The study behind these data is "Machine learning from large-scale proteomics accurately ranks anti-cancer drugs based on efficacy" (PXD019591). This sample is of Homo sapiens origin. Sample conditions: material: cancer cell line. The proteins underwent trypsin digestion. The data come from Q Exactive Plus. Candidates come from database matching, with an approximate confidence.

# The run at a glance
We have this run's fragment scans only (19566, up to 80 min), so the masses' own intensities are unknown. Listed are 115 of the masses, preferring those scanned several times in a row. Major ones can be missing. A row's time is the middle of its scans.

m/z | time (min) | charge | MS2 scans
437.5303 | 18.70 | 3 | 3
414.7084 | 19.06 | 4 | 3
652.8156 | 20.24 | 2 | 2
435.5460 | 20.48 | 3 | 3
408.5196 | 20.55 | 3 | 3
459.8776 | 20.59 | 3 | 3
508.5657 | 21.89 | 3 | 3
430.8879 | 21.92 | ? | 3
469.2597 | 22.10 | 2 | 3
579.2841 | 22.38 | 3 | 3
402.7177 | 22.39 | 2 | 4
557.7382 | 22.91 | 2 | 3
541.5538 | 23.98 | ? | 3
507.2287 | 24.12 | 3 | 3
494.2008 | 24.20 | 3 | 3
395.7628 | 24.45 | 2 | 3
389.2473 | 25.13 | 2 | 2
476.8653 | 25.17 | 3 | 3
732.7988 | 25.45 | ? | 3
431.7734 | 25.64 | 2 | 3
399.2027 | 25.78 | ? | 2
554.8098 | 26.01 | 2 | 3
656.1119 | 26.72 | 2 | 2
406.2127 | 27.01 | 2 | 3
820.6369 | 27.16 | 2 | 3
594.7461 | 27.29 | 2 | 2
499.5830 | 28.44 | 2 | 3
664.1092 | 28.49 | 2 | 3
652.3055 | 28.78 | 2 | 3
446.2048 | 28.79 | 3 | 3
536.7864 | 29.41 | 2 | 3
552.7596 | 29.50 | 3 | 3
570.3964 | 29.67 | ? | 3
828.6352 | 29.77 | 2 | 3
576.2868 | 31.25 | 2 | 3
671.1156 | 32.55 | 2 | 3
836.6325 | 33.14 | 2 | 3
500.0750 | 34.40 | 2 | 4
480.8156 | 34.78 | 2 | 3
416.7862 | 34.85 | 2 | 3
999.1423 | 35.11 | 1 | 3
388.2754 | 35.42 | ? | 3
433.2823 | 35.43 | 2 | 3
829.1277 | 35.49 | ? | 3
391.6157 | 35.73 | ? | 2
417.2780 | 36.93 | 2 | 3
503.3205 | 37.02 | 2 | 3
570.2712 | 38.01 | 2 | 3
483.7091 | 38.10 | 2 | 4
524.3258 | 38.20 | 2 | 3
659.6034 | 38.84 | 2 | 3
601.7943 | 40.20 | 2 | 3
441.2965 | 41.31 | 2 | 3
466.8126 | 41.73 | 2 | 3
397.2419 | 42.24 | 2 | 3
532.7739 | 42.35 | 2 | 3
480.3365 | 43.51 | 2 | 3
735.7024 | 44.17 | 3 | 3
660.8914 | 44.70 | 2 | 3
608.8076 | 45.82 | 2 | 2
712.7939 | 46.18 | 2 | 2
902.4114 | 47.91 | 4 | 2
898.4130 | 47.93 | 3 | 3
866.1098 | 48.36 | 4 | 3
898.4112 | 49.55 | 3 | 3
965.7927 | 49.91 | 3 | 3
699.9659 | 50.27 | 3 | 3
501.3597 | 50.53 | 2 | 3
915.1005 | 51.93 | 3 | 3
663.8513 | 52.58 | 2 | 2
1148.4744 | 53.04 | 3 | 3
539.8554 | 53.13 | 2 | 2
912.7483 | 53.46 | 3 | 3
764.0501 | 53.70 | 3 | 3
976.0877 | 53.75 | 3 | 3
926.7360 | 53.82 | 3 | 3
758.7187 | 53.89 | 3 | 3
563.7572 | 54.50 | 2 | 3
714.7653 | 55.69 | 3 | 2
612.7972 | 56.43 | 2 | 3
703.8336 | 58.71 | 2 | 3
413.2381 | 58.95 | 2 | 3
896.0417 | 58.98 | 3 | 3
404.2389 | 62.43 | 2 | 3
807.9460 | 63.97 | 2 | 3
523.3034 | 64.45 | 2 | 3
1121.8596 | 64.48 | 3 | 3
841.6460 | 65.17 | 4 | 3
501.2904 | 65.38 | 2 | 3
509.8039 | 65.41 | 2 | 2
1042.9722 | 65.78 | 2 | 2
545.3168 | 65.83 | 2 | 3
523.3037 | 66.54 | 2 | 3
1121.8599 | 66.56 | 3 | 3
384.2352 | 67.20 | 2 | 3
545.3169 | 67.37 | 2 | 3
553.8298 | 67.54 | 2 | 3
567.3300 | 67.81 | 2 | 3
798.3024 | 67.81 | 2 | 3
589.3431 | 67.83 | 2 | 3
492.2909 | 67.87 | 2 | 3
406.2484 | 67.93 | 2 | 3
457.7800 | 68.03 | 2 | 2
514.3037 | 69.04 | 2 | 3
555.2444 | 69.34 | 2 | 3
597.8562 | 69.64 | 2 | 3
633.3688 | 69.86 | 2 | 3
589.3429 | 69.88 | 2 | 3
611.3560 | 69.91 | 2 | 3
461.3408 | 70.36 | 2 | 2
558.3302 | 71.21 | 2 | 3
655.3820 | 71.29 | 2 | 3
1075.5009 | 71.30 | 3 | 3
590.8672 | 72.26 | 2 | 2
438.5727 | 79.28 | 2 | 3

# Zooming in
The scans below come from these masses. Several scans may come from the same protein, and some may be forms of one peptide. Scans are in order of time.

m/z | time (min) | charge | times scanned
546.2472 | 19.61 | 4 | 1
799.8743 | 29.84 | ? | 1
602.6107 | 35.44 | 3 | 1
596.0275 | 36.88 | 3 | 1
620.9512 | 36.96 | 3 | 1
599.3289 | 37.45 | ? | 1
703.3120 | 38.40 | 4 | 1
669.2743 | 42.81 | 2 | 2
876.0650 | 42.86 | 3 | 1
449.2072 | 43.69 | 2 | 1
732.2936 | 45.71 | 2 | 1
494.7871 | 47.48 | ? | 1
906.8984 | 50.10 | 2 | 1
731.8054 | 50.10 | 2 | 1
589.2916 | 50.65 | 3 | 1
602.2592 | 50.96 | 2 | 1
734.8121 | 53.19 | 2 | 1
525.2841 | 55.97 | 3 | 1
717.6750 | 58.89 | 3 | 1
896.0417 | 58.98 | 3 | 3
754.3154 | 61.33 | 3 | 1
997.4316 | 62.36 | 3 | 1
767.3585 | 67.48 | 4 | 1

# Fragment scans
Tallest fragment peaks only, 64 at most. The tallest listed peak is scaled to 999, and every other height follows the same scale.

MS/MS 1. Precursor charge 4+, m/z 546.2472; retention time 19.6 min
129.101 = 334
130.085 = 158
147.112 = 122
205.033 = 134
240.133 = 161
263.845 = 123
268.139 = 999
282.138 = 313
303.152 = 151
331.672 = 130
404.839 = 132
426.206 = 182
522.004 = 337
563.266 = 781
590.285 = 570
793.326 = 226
Call: DRPGHVSQKYS[Phospho]QEGNSGQK
Match probability: 45%
Also possible: DRPGHVS[Phospho]QKYSQEGNSGQK (25%); DRPGHVSQKY[Phospho]SQEGNSGQK (15%)
Source protein: RNA-binding protein 12B (RBM12B, Q8IXT5)
Fragment annotation, assuming the first: y1-H2O at 129.101, y1-NH3 at 130.085, y1 at 147.112, b5²⁺ at 282.138, b6²⁺ at 331.672, b4 at 426.206, b5 at 563.266, y6 at 590.285

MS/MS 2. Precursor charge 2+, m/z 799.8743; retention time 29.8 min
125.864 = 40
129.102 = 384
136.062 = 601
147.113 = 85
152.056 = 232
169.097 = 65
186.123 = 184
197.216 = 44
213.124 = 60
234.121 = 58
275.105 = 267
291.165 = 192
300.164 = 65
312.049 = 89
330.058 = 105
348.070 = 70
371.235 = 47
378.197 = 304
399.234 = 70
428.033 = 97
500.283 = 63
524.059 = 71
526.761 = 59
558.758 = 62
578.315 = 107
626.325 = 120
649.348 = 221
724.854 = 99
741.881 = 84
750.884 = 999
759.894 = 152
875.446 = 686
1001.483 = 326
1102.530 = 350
Call: GKGGVTGS[Phospho]PEASISGSK
Match probability: 99%
Source protein: Neuroblast differentiation-associated protein AHNAK (AHNAK, Q09666)
Fragment annotation: y1-H2O at 129.102, y1 at 147.113, b2-NH3 at 169.097, b2 at 186.123, y3 at 291.165, b4 at 300.164, y4 at 378.197, b5 at 399.234, b6 at 500.283, y6 at 578.315, b8-H3PO4 at 626.325, y7 at 649.348, parent-H3PO4²⁺ at 750.884, y9 at 875.446, y11-H3PO4 at 1001.483, y12-H3PO4 at 1102.530

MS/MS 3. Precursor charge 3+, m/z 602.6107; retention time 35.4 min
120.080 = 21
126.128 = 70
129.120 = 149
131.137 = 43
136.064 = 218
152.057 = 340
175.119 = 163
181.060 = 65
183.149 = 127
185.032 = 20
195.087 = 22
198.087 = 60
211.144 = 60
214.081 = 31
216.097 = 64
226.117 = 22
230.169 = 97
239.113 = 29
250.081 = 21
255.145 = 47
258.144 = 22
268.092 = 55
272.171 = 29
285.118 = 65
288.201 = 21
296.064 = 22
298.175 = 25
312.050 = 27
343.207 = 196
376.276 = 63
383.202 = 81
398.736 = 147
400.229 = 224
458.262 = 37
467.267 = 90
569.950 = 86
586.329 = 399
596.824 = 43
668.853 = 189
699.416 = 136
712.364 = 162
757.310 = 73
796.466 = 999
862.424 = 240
Call: S[Phospho]QSSGSSATHPISVPGAR
Match probability: 75%
Also possible: SQS[Phospho]SGSSATHPISVPGAR (25%)
Source protein: Insulin receptor substrate 2 (IRS2, Q9Y4H2)
Fragment annotation, assuming the first: y1 at 175.119, internal-PI-CO at 183.149, b2-H3PO4 at 198.087, internal-PI at 211.144, internal-QS at 216.097, internal-PGA at 226.117, internal-TH at 239.113, b3-H3PO4 at 285.118, b2 at 296.064, internal-PIS at 298.175, y4-NH3 at 383.202, y8²⁺ at 398.736, y4 at 400.229, y9-H2O²⁺ at 458.262, y9²⁺ at 467.267, parent-H3PO4³⁺ at 569.950, y6 at 586.329, y12²⁺ at 596.824, y14²⁺ at 668.853, y7 at 699.416, y15²⁺ at 712.364, y8 at 796.466

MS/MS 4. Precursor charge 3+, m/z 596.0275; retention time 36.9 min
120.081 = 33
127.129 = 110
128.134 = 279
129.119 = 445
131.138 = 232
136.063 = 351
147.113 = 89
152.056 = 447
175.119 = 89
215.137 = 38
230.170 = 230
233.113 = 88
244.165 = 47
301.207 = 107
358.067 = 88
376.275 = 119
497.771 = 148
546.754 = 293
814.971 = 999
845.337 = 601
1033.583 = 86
Call: unidentified

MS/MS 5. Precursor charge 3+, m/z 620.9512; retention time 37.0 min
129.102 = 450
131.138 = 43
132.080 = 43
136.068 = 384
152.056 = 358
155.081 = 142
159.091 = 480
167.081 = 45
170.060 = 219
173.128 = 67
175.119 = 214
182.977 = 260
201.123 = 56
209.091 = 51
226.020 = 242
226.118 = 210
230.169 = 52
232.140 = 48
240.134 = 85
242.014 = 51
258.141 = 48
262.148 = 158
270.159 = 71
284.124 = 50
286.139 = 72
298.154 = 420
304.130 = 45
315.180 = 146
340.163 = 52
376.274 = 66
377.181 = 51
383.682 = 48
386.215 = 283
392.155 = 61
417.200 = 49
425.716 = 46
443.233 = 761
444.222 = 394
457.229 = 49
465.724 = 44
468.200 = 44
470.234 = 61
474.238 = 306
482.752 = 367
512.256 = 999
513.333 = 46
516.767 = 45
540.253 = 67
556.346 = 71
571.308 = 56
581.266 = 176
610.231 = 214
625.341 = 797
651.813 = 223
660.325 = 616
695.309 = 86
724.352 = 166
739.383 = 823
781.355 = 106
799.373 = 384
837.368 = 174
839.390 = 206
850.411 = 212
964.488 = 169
Call: WKEPGSGGPQNLS[Phospho]GPGGR
Match probability: 99%
Source protein: Nonsense-mediated mRNA decay factor SMG9 (SMG9, Q9H0W8)
Fragment annotation: internal-PG at 155.081, immonium W at 159.091, y1 at 175.119, internal-PQ at 226.118, y2 at 232.140, internal-EPG at 284.124, b2-NH3 at 298.154, b2 at 315.180, internal-PQN at 340.163, y4 at 386.215, y5 at 443.233, b3 at 444.222, y10-H3PO4²⁺ at 482.752, y6-H3PO4 at 512.256, b5-NH3 at 581.266, y6 at 610.231, y7-H3PO4 at 625.341, y15-H3PO4²⁺ at 660.325, b7-H2O at 724.352, y8-H3PO4 at 739.383, b8-H2O at 781.355, b8 at 799.373, y8 at 837.368, y10-H3PO4 at 964.488

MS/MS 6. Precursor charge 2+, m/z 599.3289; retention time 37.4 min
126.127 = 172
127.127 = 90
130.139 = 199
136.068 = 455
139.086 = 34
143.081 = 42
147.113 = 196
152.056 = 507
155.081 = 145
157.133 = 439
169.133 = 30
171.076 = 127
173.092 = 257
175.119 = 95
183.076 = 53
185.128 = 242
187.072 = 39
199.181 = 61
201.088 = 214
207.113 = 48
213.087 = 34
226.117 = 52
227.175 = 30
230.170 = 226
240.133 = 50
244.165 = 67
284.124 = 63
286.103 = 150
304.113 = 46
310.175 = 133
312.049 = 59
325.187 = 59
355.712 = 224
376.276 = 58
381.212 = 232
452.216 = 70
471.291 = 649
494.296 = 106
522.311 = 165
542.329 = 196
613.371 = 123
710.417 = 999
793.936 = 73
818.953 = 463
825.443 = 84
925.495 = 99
Call: ALSTDPAAPNLK
Match probability: 90%
Source protein: Talin-1 (TLN1, Q9Y490)
Fragment annotation: internal-AA at 143.081, y1 at 147.113, a2 at 157.133, b2 at 185.128, internal-DP at 213.087, internal-PAA at 240.133, a3 at 244.165, internal-DPA at 284.124, internal-STD-H2O at 286.103, internal-STD at 304.113, internal-PNL at 325.187, y7²⁺ at 355.712, y4 at 471.291, y5 at 542.329, y6 at 613.371, y7 at 710.417, y8 at 825.443

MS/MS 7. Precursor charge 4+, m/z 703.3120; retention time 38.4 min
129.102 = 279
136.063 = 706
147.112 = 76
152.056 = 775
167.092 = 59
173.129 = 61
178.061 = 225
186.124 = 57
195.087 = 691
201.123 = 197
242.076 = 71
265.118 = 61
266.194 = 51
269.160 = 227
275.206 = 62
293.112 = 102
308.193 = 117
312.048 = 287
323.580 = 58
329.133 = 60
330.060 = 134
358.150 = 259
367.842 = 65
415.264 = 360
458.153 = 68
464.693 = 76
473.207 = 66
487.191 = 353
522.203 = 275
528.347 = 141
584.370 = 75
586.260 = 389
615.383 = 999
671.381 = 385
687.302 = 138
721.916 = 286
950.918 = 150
Call: GHYEVTGS[Phospho]DDETGKLQGSGVSLAS[Phospho]KK
Match probability: 90%
Source protein: Neuroblast differentiation-associated protein AHNAK (AHNAK, Q09666)
Fragment annotation: y1-H2O at 129.102, y1 at 147.112, a2 at 167.092, internal-VT-CO at 173.129, internal-GK at 186.124, b2 at 195.087, internal-VT at 201.123, internal-YE-CO at 265.118, y2 at 275.206, internal-YE at 293.112, y6-H3PO4²⁺ at 308.193, b3 at 358.150, y4-H3PO4 at 415.264, b9-H3PO4²⁺ at 464.693, b4 at 487.191, b10-H3PO4²⁺ at 522.203, y5-H3PO4 at 528.347, b5 at 586.260, y6-H3PO4 at 615.383, b6 at 687.302, y15-H3PO4²⁺ at 721.916, b19-H3PO4²⁺ at 950.918

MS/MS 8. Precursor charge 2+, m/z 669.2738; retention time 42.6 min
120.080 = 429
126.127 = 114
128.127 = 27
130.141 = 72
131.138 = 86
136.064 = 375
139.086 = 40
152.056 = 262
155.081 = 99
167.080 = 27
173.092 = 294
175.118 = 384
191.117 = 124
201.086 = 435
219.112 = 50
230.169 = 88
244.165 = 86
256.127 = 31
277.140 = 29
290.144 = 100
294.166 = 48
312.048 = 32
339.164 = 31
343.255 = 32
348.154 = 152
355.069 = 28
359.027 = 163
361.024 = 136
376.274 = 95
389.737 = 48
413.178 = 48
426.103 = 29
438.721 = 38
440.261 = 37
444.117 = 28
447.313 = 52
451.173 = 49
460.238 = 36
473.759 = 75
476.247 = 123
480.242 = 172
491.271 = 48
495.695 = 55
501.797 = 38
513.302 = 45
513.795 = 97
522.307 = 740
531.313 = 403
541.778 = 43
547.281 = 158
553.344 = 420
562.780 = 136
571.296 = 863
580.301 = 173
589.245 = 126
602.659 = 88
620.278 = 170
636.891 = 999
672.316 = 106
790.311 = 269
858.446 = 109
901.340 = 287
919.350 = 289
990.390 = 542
Call: AEFAEY[Phospho]ASVDR
Match probability: 99%
Source protein: Phosphoprotein associated with glycosphingolipid-enriched microdomains 1 (PAG1, Q9NWQ8)
Fragment annotation: immonium F at 120.080, a2 at 173.092, y1 at 175.118, b2 at 201.086, y2 at 290.144, b3 at 348.154, internal-AEY[Phospho]-H2O at 426.103, internal-AEY[Phospho] at 444.117, y7-H2O²⁺ at 451.173, y4 at 476.247, y8²⁺ at 495.695, y5 at 547.281, parent-H3PO4²⁺ at 620.278, y6 at 790.311, y7-H2O at 901.340, y7 at 919.350, y8 at 990.390

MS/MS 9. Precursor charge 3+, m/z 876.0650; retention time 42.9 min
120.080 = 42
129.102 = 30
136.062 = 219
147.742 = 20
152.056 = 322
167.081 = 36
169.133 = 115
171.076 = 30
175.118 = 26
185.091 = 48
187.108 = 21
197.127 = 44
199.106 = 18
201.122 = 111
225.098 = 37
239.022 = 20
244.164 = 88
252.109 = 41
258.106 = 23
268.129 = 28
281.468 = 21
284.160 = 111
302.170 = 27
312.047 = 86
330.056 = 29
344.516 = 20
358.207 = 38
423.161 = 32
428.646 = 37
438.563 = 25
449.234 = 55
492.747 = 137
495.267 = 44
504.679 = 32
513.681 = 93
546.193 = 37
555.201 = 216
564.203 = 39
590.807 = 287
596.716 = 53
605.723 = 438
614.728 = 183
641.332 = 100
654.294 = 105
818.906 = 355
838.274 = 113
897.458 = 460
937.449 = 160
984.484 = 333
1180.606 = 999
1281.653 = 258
Call: HSS[Phospho]ETFSSTTTVTPVSPSFAHNPK
Match probability: 40%
Also possible: HSSET[Phospho]FSSTTTVTPVSPSFAHNPK (25%); HSSETFS[Phospho]STTTVTPVSPSFAHNPK (10%); HS[Phospho]SETFSSTTTVTPVSPSFAHNPK (5%)
Source protein: Insulin receptor substrate 2 (IRS2, Q9Y4H2)
Fragment annotation, assuming the first: immonium F at 120.080, y1-H2O at 129.102, internal-SP-H2O at 167.081, internal-PV-CO at 169.133, internal-SP at 185.091, internal-VS at 187.108, internal-PV at 197.127, internal-TP at 199.106, internal-TV at 201.122, b2 at 225.098, y2 at 244.164, internal-HN at 252.109, internal-PVS at 284.160, internal-TTV at 302.170, y3 at 358.207, b4-H3PO4 at 423.161, b7²⁺ at 428.646, y8²⁺ at 449.234, y9²⁺ at 492.747, y4 at 495.267, b9-H2O²⁺ at 513.681, b10-H2O²⁺ at 564.203, y11²⁺ at 590.807, b11-H2O²⁺ at 614.728, y12²⁺ at 641.332, internal-PSFAHN at 654.294, b7-H2O at 838.274, y8 at 897.458, y9 at 984.484, y11 at 1180.606, y12 at 1281.653

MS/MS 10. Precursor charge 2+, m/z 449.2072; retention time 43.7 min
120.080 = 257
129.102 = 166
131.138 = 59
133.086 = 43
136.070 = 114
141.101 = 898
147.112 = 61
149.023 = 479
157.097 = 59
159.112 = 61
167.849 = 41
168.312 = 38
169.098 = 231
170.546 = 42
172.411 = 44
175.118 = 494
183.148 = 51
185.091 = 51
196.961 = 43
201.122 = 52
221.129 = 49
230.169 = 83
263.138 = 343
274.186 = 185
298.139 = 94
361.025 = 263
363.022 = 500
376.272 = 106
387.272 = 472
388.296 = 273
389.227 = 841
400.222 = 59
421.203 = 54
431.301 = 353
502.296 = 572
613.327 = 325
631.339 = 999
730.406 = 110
Call: S[Phospho]VEDLVR
Match probability: 99%
Source protein: Endonuclease/exonuclease/phosphatase family domain-containing protein 1 (EEPD1, Q7L9B9)
Fragment annotation: b2-H3PO4 at 169.098, y1 at 175.118, y2 at 274.186, b3-H3PO4 at 298.139, y3 at 387.272, parent-H3PO4²⁺ at 400.222, y4 at 502.296, y5-H2O at 613.327, y5 at 631.339, y6 at 730.406

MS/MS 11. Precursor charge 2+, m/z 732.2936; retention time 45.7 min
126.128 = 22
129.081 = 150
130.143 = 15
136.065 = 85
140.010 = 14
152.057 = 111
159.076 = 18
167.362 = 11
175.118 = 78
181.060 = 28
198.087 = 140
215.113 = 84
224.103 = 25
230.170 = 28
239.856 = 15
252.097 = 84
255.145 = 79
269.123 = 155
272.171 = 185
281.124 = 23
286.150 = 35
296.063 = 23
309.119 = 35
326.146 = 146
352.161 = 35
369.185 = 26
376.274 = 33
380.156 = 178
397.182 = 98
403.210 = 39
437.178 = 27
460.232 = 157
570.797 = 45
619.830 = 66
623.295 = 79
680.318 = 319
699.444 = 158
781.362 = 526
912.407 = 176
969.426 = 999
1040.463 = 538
Call: GAS[Phospho]QAGMTGYGMPR
Match probability: 99%
Source protein: Transgelin-2 (TAGLN2, P37802) (or a close relative)
Fragment annotation: internal-TG at 159.076, y1 at 175.118, b3-H3PO4 at 198.087, y2-NH3 at 255.145, y2 at 272.171, b3 at 296.063, b4-H3PO4 at 326.146, b5-H3PO4 at 397.182, y3 at 403.210, y4 at 460.232, y5 at 623.295, y6 at 680.318, y7 at 781.362, y8 at 912.407, y9 at 969.426, y10 at 1040.463

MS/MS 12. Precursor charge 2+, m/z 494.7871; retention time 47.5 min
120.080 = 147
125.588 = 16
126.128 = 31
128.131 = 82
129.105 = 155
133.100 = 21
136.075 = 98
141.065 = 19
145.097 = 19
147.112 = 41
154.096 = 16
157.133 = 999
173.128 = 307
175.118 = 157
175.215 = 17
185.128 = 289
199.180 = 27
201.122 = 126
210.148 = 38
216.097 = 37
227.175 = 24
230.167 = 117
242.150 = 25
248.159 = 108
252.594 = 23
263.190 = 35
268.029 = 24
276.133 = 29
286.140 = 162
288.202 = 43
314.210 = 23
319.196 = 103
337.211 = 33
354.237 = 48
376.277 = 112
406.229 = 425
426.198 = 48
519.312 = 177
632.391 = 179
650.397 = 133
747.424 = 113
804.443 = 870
Call: ALGDLISATK
Match probability: 99%
Source protein: Talin-1 (TLN1, Q9Y490)
Fragment annotation: y1 at 147.112, a2 at 157.133, internal-IS-CO at 173.128, b2 at 185.128, internal-LI-CO at 199.180, internal-IS at 201.122, internal-LI at 227.175, b3 at 242.150, y2 at 248.159, internal-LGD at 286.140, y3 at 319.196, y4 at 406.229, y5 at 519.312, y6 at 632.391, y7 at 747.424, y8 at 804.443

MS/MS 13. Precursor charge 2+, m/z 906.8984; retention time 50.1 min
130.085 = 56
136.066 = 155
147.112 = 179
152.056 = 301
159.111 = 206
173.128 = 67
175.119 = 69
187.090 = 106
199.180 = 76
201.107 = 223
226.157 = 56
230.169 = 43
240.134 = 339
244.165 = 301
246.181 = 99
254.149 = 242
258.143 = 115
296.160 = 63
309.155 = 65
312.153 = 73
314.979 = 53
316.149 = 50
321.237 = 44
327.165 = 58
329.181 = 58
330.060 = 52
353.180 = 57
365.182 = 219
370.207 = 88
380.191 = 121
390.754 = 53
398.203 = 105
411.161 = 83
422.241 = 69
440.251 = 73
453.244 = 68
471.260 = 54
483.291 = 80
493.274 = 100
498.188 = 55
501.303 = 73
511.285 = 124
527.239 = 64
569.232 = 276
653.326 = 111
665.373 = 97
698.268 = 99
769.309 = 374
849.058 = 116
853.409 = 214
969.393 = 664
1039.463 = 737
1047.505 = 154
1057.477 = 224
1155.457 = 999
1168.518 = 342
Call: ASLGSLEGEAEAEASS[Phospho]PK
Match probability: 95%
Source protein: Neuroblast differentiation-associated protein AHNAK (AHNAK, Q09666)
Fragment annotation: y1-NH3 at 130.085, y1 at 147.112, y2-H2O at 226.157, internal-SLG-H2O at 240.134, y2 at 244.165, b3-H2O at 254.149, internal-SLG at 258.143, b4 at 329.181, b5-H2O at 398.203, y3 at 411.161, y5-H3PO4 at 471.260, y4 at 498.188, b6-H2O at 511.285, y5 at 569.232, y6 at 698.268, y7 at 769.309, y9 at 969.393, y11-H3PO4 at 1057.477, y11 at 1155.457

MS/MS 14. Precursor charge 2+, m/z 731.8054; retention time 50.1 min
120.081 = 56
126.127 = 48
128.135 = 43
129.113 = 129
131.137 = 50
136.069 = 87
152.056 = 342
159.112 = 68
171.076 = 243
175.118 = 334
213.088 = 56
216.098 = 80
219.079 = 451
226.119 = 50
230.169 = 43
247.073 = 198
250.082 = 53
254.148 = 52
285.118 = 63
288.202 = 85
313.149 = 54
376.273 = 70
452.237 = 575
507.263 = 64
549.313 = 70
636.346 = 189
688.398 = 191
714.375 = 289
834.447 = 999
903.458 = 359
Call: DMSQS[Phospho]PTSNFIR
Match probability: 99%
Source protein: Dedicator of cytokinesis protein 10 (DOCK10, Q96BY6)
Fragment annotation: immonium F at 120.081, immonium R at 129.113, y1 at 175.118, internal-SQ at 216.098, a2 at 219.079, b2 at 247.073, y2 at 288.202, y8-H3PO4²⁺ at 452.237, y4 at 549.313, y5 at 636.346, y7 at 834.447, y8-H3PO4 at 903.458

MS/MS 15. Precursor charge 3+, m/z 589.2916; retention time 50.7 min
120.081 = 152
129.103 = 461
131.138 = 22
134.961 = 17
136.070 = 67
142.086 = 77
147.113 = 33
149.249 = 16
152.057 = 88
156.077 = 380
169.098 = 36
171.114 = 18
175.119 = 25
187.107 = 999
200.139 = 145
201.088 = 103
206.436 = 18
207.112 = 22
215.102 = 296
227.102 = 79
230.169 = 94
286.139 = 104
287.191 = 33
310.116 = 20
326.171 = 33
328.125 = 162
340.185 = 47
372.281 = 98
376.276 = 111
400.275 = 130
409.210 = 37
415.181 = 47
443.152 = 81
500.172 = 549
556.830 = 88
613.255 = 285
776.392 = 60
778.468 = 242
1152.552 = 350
Call: DVAEAKPELSLLGDGDH
Match probability: 99%
Source protein: Isoamyl acetate-hydrolyzing esterase 1 homolog (IAH1, Q2TAA2)
Fragment annotation: y1 at 156.077, internal-VA at 171.114, a2 at 187.107, internal-AK at 200.139, internal-AE at 201.088, b2 at 215.102, internal-PE at 227.102, b3 at 286.139, y3-H2O at 310.116, y3 at 328.125, internal-PEL at 340.185, b4 at 415.181, y4 at 443.152, y5 at 500.172, y6 at 613.255, y15²⁺ at 776.392, y11 at 1152.552

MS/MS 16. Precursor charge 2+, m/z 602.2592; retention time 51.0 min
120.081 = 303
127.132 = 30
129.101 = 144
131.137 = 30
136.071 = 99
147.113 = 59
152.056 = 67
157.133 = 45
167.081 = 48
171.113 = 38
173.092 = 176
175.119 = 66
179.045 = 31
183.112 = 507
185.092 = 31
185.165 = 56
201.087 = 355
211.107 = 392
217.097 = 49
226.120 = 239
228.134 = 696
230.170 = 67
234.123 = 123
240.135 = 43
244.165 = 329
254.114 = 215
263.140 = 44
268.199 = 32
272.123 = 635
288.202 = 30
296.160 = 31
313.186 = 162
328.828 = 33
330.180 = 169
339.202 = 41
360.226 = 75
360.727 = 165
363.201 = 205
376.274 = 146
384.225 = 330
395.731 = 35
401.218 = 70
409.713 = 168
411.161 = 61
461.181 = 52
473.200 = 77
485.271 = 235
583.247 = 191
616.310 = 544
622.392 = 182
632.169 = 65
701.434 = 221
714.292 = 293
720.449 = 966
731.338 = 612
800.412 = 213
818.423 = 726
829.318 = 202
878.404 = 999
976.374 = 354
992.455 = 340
Call: LNFDMTAS[Phospho]PK
Match probability: 99%
Source protein: MYND-type zinc finger-containing chromatin reader ZMYND8 (ZMYND8, Q9ULU4)
Fragment annotation: immonium F at 120.081, y1-H2O at 129.101, y1 at 147.113, internal-TA at 173.092, b2-NH3 at 211.107, b2 at 228.134, y2 at 244.165, y3-H3PO4 at 313.186, y4-H3PO4 at 384.225, y3 at 411.161, b4-NH3 at 473.200, y5-H3PO4 at 485.271, y5 at 583.247, y6-H3PO4 at 616.310, y6 at 714.292, y7-H3PO4 at 731.338, y7 at 829.318, y8-H3PO4 at 878.404, y8 at 976.374, y9-H3PO4 at 992.455

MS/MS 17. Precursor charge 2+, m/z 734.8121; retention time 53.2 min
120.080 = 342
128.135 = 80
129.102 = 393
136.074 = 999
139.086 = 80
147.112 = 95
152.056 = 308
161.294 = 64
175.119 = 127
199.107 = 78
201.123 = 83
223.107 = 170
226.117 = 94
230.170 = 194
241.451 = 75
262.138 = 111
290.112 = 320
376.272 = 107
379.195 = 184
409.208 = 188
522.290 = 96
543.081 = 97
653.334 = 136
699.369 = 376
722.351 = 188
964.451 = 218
Call: YSGVNQS[Phospho]MLFDK
Match probability: 98%
Source protein: ATPase family AAA domain-containing protein 2 (ATAD2, Q6PL18)
Fragment annotation: immonium F at 120.080, y1-H2O at 129.102, immonium Y at 136.074, y1 at 147.112, a2 at 223.107, y2 at 262.138, b3-H2O at 290.112, y3 at 409.208, y4 at 522.290, y5 at 653.334, y6-H3PO4 at 722.351, y8-H3PO4 at 964.451

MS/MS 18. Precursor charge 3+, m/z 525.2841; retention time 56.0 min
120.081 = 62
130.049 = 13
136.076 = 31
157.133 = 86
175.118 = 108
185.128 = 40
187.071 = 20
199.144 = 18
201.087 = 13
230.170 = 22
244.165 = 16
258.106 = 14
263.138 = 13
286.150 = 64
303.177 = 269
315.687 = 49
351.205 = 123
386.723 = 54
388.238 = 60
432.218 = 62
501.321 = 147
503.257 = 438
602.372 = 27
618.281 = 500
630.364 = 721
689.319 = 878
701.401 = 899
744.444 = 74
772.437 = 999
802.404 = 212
Call: MSRPSSRAIYLHR
Match probability: 75%
Source protein: Epidermal growth factor receptor kinase substrate 8-like protein 3 (EPS8L3, Q8TE67), if the peptide is right
Fragment annotation: immonium Y at 136.076, internal-AI-CO at 157.133, y1 at 175.118, internal-AI at 185.128, y4-NH3²⁺ at 286.150, y5²⁺ at 351.205, y6²⁺ at 386.723, y5 at 701.401, y6 at 772.437

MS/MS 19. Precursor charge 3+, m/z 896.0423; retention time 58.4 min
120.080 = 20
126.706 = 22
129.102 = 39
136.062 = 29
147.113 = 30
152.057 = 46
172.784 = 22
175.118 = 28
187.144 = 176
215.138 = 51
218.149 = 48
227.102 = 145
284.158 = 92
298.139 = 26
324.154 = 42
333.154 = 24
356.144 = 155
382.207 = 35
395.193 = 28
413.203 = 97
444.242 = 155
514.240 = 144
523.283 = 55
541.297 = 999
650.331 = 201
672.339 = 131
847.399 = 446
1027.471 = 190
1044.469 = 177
Call: TLS[Phospho]VAAAFNEDEDSEPEEMPPEAK
Match probability: 60%
Also possible: TLSVAAAFNEDEDS[Phospho]EPEEMPPEAK (30%)
Source protein: PEST proteolytic signal-containing nuclear protein (PCNP, Q8WW12)
Fragment annotation, assuming the first: immonium F at 120.080, y1-H2O at 129.102, y1 at 147.113, a2 at 187.144, b2 at 215.138, y2 at 218.149, internal-EP at 227.102, b3-H3PO4 at 284.158, internal-PEA at 298.139, internal-PPE at 324.154, internal-AFN at 333.154, internal-EPE at 356.144, internal-PPEA at 395.193, y4 at 444.242, y9²⁺ at 514.240, y5-H2O at 523.283, y5 at 541.297, y6 at 672.339, y9 at 1027.471

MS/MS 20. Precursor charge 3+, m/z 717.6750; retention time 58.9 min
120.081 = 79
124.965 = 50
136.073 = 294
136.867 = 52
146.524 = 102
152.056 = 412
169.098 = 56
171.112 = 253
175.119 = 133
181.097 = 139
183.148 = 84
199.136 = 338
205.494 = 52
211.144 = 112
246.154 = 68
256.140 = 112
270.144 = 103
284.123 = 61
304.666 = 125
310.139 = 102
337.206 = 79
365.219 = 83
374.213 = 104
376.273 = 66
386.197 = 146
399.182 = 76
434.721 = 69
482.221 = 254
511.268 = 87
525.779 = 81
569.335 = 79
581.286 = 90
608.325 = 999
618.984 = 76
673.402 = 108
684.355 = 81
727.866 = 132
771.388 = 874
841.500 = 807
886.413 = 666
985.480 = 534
Call: PTEATVSLS[Phospho]SLVDYPHQAR
Match probability: 65%
Also possible: PTEATVSLSS[Phospho]LVDYPHQAR (20%); PTEATVS[Phospho]LSSLVDYPHQAR (10%)
Source protein: Rho GTPase-activating protein 45 (ARHGAP45, Q92619)
Fragment annotation, assuming the first: a2 at 171.112, y1 at 175.119, b2-H2O at 181.097, y2 at 246.154, y4²⁺ at 256.140, y5²⁺ at 304.666, b3-H2O at 310.139, y3 at 374.213, y6²⁺ at 386.197, b4 at 399.182, b5-H2O at 482.221, y4 at 511.268, b6-H2O at 581.286, y5 at 608.325, y12-H3PO4²⁺ at 684.355, y13-H3PO4²⁺ at 727.866, y6 at 771.388, y7 at 886.413, y8 at 985.480

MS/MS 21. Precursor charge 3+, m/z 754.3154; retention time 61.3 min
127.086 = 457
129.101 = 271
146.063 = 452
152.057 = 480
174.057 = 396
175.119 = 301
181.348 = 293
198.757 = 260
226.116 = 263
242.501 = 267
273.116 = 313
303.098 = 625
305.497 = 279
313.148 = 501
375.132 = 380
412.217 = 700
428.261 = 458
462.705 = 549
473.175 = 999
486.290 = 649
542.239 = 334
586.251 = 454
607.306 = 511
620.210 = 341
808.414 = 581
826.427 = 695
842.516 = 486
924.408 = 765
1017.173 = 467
Call: [Acetyl]-MESTLSASNMQDPSSS[Phospho]PLEK
Match probability: 45%
Also possible: [Acetyl]-MESTLSASNMQDPSS[Phospho]SPLEK (10%)
Source protein: Scm-like with four MBT domains protein 2 (SFMBT2, Q5VUG0), if the peptide is right
Fragment annotation, assuming the first: y1-H2O at 129.101, a1 at 146.063, b1 at 174.057, internal-ASN at 273.116, b2 at 303.098, internal-MQD at 375.132, y8²⁺ at 462.705, y4 at 486.290, b5-H2O at 586.251, y8-H3PO4 at 826.427, y8 at 924.408

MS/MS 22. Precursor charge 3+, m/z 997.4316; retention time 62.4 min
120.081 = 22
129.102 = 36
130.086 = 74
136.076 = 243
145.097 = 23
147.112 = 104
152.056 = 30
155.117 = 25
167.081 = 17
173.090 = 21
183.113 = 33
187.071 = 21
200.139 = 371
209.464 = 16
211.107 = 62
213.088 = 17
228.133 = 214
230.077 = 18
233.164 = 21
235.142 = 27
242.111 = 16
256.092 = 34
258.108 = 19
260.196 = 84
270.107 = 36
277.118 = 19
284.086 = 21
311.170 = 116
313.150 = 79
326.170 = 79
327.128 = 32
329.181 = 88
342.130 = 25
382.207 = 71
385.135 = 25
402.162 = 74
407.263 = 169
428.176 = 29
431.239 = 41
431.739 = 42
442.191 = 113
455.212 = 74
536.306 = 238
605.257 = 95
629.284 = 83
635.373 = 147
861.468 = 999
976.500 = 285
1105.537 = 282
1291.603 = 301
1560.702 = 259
Call: NLTANDPSQEYVAS[Phospho]EGEEDPEVEFLK
Match probability: 75%
Also possible: NLTANDPS[Phospho]QEYVASEGEEDPEVEFLK (15%); NLTANDPSQEY[Phospho]VASEGEEDPEVEFLK (5%)
Source protein: Corepressor interacting with RBPJ 1 (CIR1, Q86X95)
Fragment annotation, assuming the first: immonium F at 120.081, y1-H2O at 129.102, y1-NH3 at 130.086, immonium Y at 136.076, internal-TA-CO at 145.097, y1 at 147.112, internal-TA at 173.090, internal-EG at 187.071, a2 at 200.139, b2-NH3 at 211.107, internal-DP at 213.088, b2 at 228.133, internal-ND at 230.077, internal-QE at 258.108, y2 at 260.196, internal-EF at 277.118, b3-H2O at 311.170, internal-PSQ at 313.150, internal-PEV at 326.170, internal-NDP at 327.128, b3 at 329.181, internal-EDP at 342.130, b4-H2O at 382.207, internal-TAND at 402.162, y3 at 407.263, internal-DPSQ at 428.176, y7²⁺ at 431.239, y7²⁺ isotope at 431.739, internal-PSQE at 442.191, internal-PEVE at 455.212, y4 at 536.306, internal-PSQEY at 605.257, b6 at 629.284, y5 at 635.373, y7 at 861.468, y8 at 976.500, y9 at 1105.537, y11 at 1291.603, y14-H3PO4 at 1560.702

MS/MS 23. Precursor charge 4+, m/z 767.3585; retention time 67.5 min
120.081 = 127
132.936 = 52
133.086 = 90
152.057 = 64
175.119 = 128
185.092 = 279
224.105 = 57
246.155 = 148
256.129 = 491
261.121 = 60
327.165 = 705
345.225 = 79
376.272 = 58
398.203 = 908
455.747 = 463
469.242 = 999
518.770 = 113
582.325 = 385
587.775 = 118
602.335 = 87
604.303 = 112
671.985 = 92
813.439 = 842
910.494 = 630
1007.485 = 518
Call: [Acetyl]-AAAAAALSGAGTPPAGGGAGGGGAGGGGS[Phospho]PPGGWAVAR
Match probability: 75%
Also possible: [Acetyl]-AAAAAALSGAGT[Phospho]PPAGGGAGGGGAGGGGSPPGGWAVAR (15%)
Source protein: Forkhead box protein K2 (FOXK2, Q01167)
Fragment annotation, assuming the first: y1 at 175.119, b2 at 185.092, y2 at 246.155, b3 at 256.129, b4 at 327.165, y3 at 345.225, b5 at 398.203, y9²⁺ at 455.747, b6 at 469.242, y11-H3PO4²⁺ at 518.770, b7 at 582.325, y5 at 602.335, y14-H3PO4²⁺ at 604.303, y8 at 813.439, y9 at 910.494, y26-H3PO4²⁺ at 1007.485

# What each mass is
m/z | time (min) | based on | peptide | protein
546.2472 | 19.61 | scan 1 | DRPGHVSQKYS[Phospho]QEGNSGQK (site uncertain) | RBM12B
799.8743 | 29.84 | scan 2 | GKGGVTGS[Phospho]PEASISGSK | AHNAK
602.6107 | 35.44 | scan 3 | S[Phospho]QSSGSSATHPISVPGAR (site uncertain) | IRS2
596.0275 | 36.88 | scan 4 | unknown | -
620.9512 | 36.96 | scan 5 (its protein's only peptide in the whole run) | WKEPGSGGPQNLS[Phospho]GPGGR | SMG9 (rests on one peptide)
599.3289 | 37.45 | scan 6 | ALSTDPAAPNLK | TLN1
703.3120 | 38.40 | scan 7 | GHYEVTGS[Phospho]DDETGKLQGSGVSLAS[Phospho]KK | AHNAK
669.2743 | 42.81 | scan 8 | AEFAEY[Phospho]ASVDR | PAG1
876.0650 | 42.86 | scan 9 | HSS[Phospho]ETFSSTTTVTPVSPSFAHNPK (site uncertain) | IRS2
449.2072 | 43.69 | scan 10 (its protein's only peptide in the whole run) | S[Phospho]VEDLVR | EEPD1 (rests on one peptide)
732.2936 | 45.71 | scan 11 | GAS[Phospho]QAGMTGYGMPR | TAGLN2 (or a close relative)
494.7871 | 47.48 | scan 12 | ALGDLISATK | TLN1
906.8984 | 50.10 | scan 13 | ASLGSLEGEAEAEASS[Phospho]PK | AHNAK
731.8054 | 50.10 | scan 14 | DMSQS[Phospho]PTSNFIR | DOCK10
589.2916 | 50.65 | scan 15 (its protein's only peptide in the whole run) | DVAEAKPELSLLGDGDH | IAH1 (rests on one peptide)
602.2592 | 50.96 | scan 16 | LNFDMTAS[Phospho]PK | ZMYND8
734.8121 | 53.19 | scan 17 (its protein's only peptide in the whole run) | YSGVNQS[Phospho]MLFDK | ATAD2 (rests on one peptide)
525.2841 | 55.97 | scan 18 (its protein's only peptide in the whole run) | MSRPSSRAIYLHR (uncertain) | EPS8L3, if the peptide is right (rests on one peptide)
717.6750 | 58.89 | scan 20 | PTEATVSLS[Phospho]SLVDYPHQAR (site uncertain) | ARHGAP45
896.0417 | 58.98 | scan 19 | TLS[Phospho]VAAAFNEDEDSEPEEMPPEAK (site uncertain) | PCNP
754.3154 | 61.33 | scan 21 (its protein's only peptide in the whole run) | [Acetyl]-MESTLSASNMQDPSSS[Phospho]PLEK (only a guess) | SFMBT2, if the peptide is right (rests on one peptide)
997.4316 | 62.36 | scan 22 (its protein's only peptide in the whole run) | NLTANDPSQEYVAS[Phospho]EGEEDPEVEFLK (site uncertain) | CIR1 (rests on one peptide)
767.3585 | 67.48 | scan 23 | [Acetyl]-AAAAAALSGAGTPPAGGGAGGGGAGGGGS[Phospho]PPGGWAVAR (site uncertain) | FOXK2

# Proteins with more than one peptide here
- Scans 2, 7 and 13: 3 peptides of Neuroblast differentiation-associated protein AHNAK (AHNAK, Q09666). These scans cover residues 5724-5740, 5748-5765 and 5834-5859 of its 5890 residues.
- Scans 3 and 9: 2 peptides of Insulin receptor substrate 2 (IRS2, Q9Y4H2). These scans cover residues 306-323 and 1147-1170 of its 1338 residues.
- Scans 6 and 12: 2 peptides of Talin-1 (TLN1, Q9Y490). These scans cover residues 1321-1332 and 2090-2099 of its 2541 residues.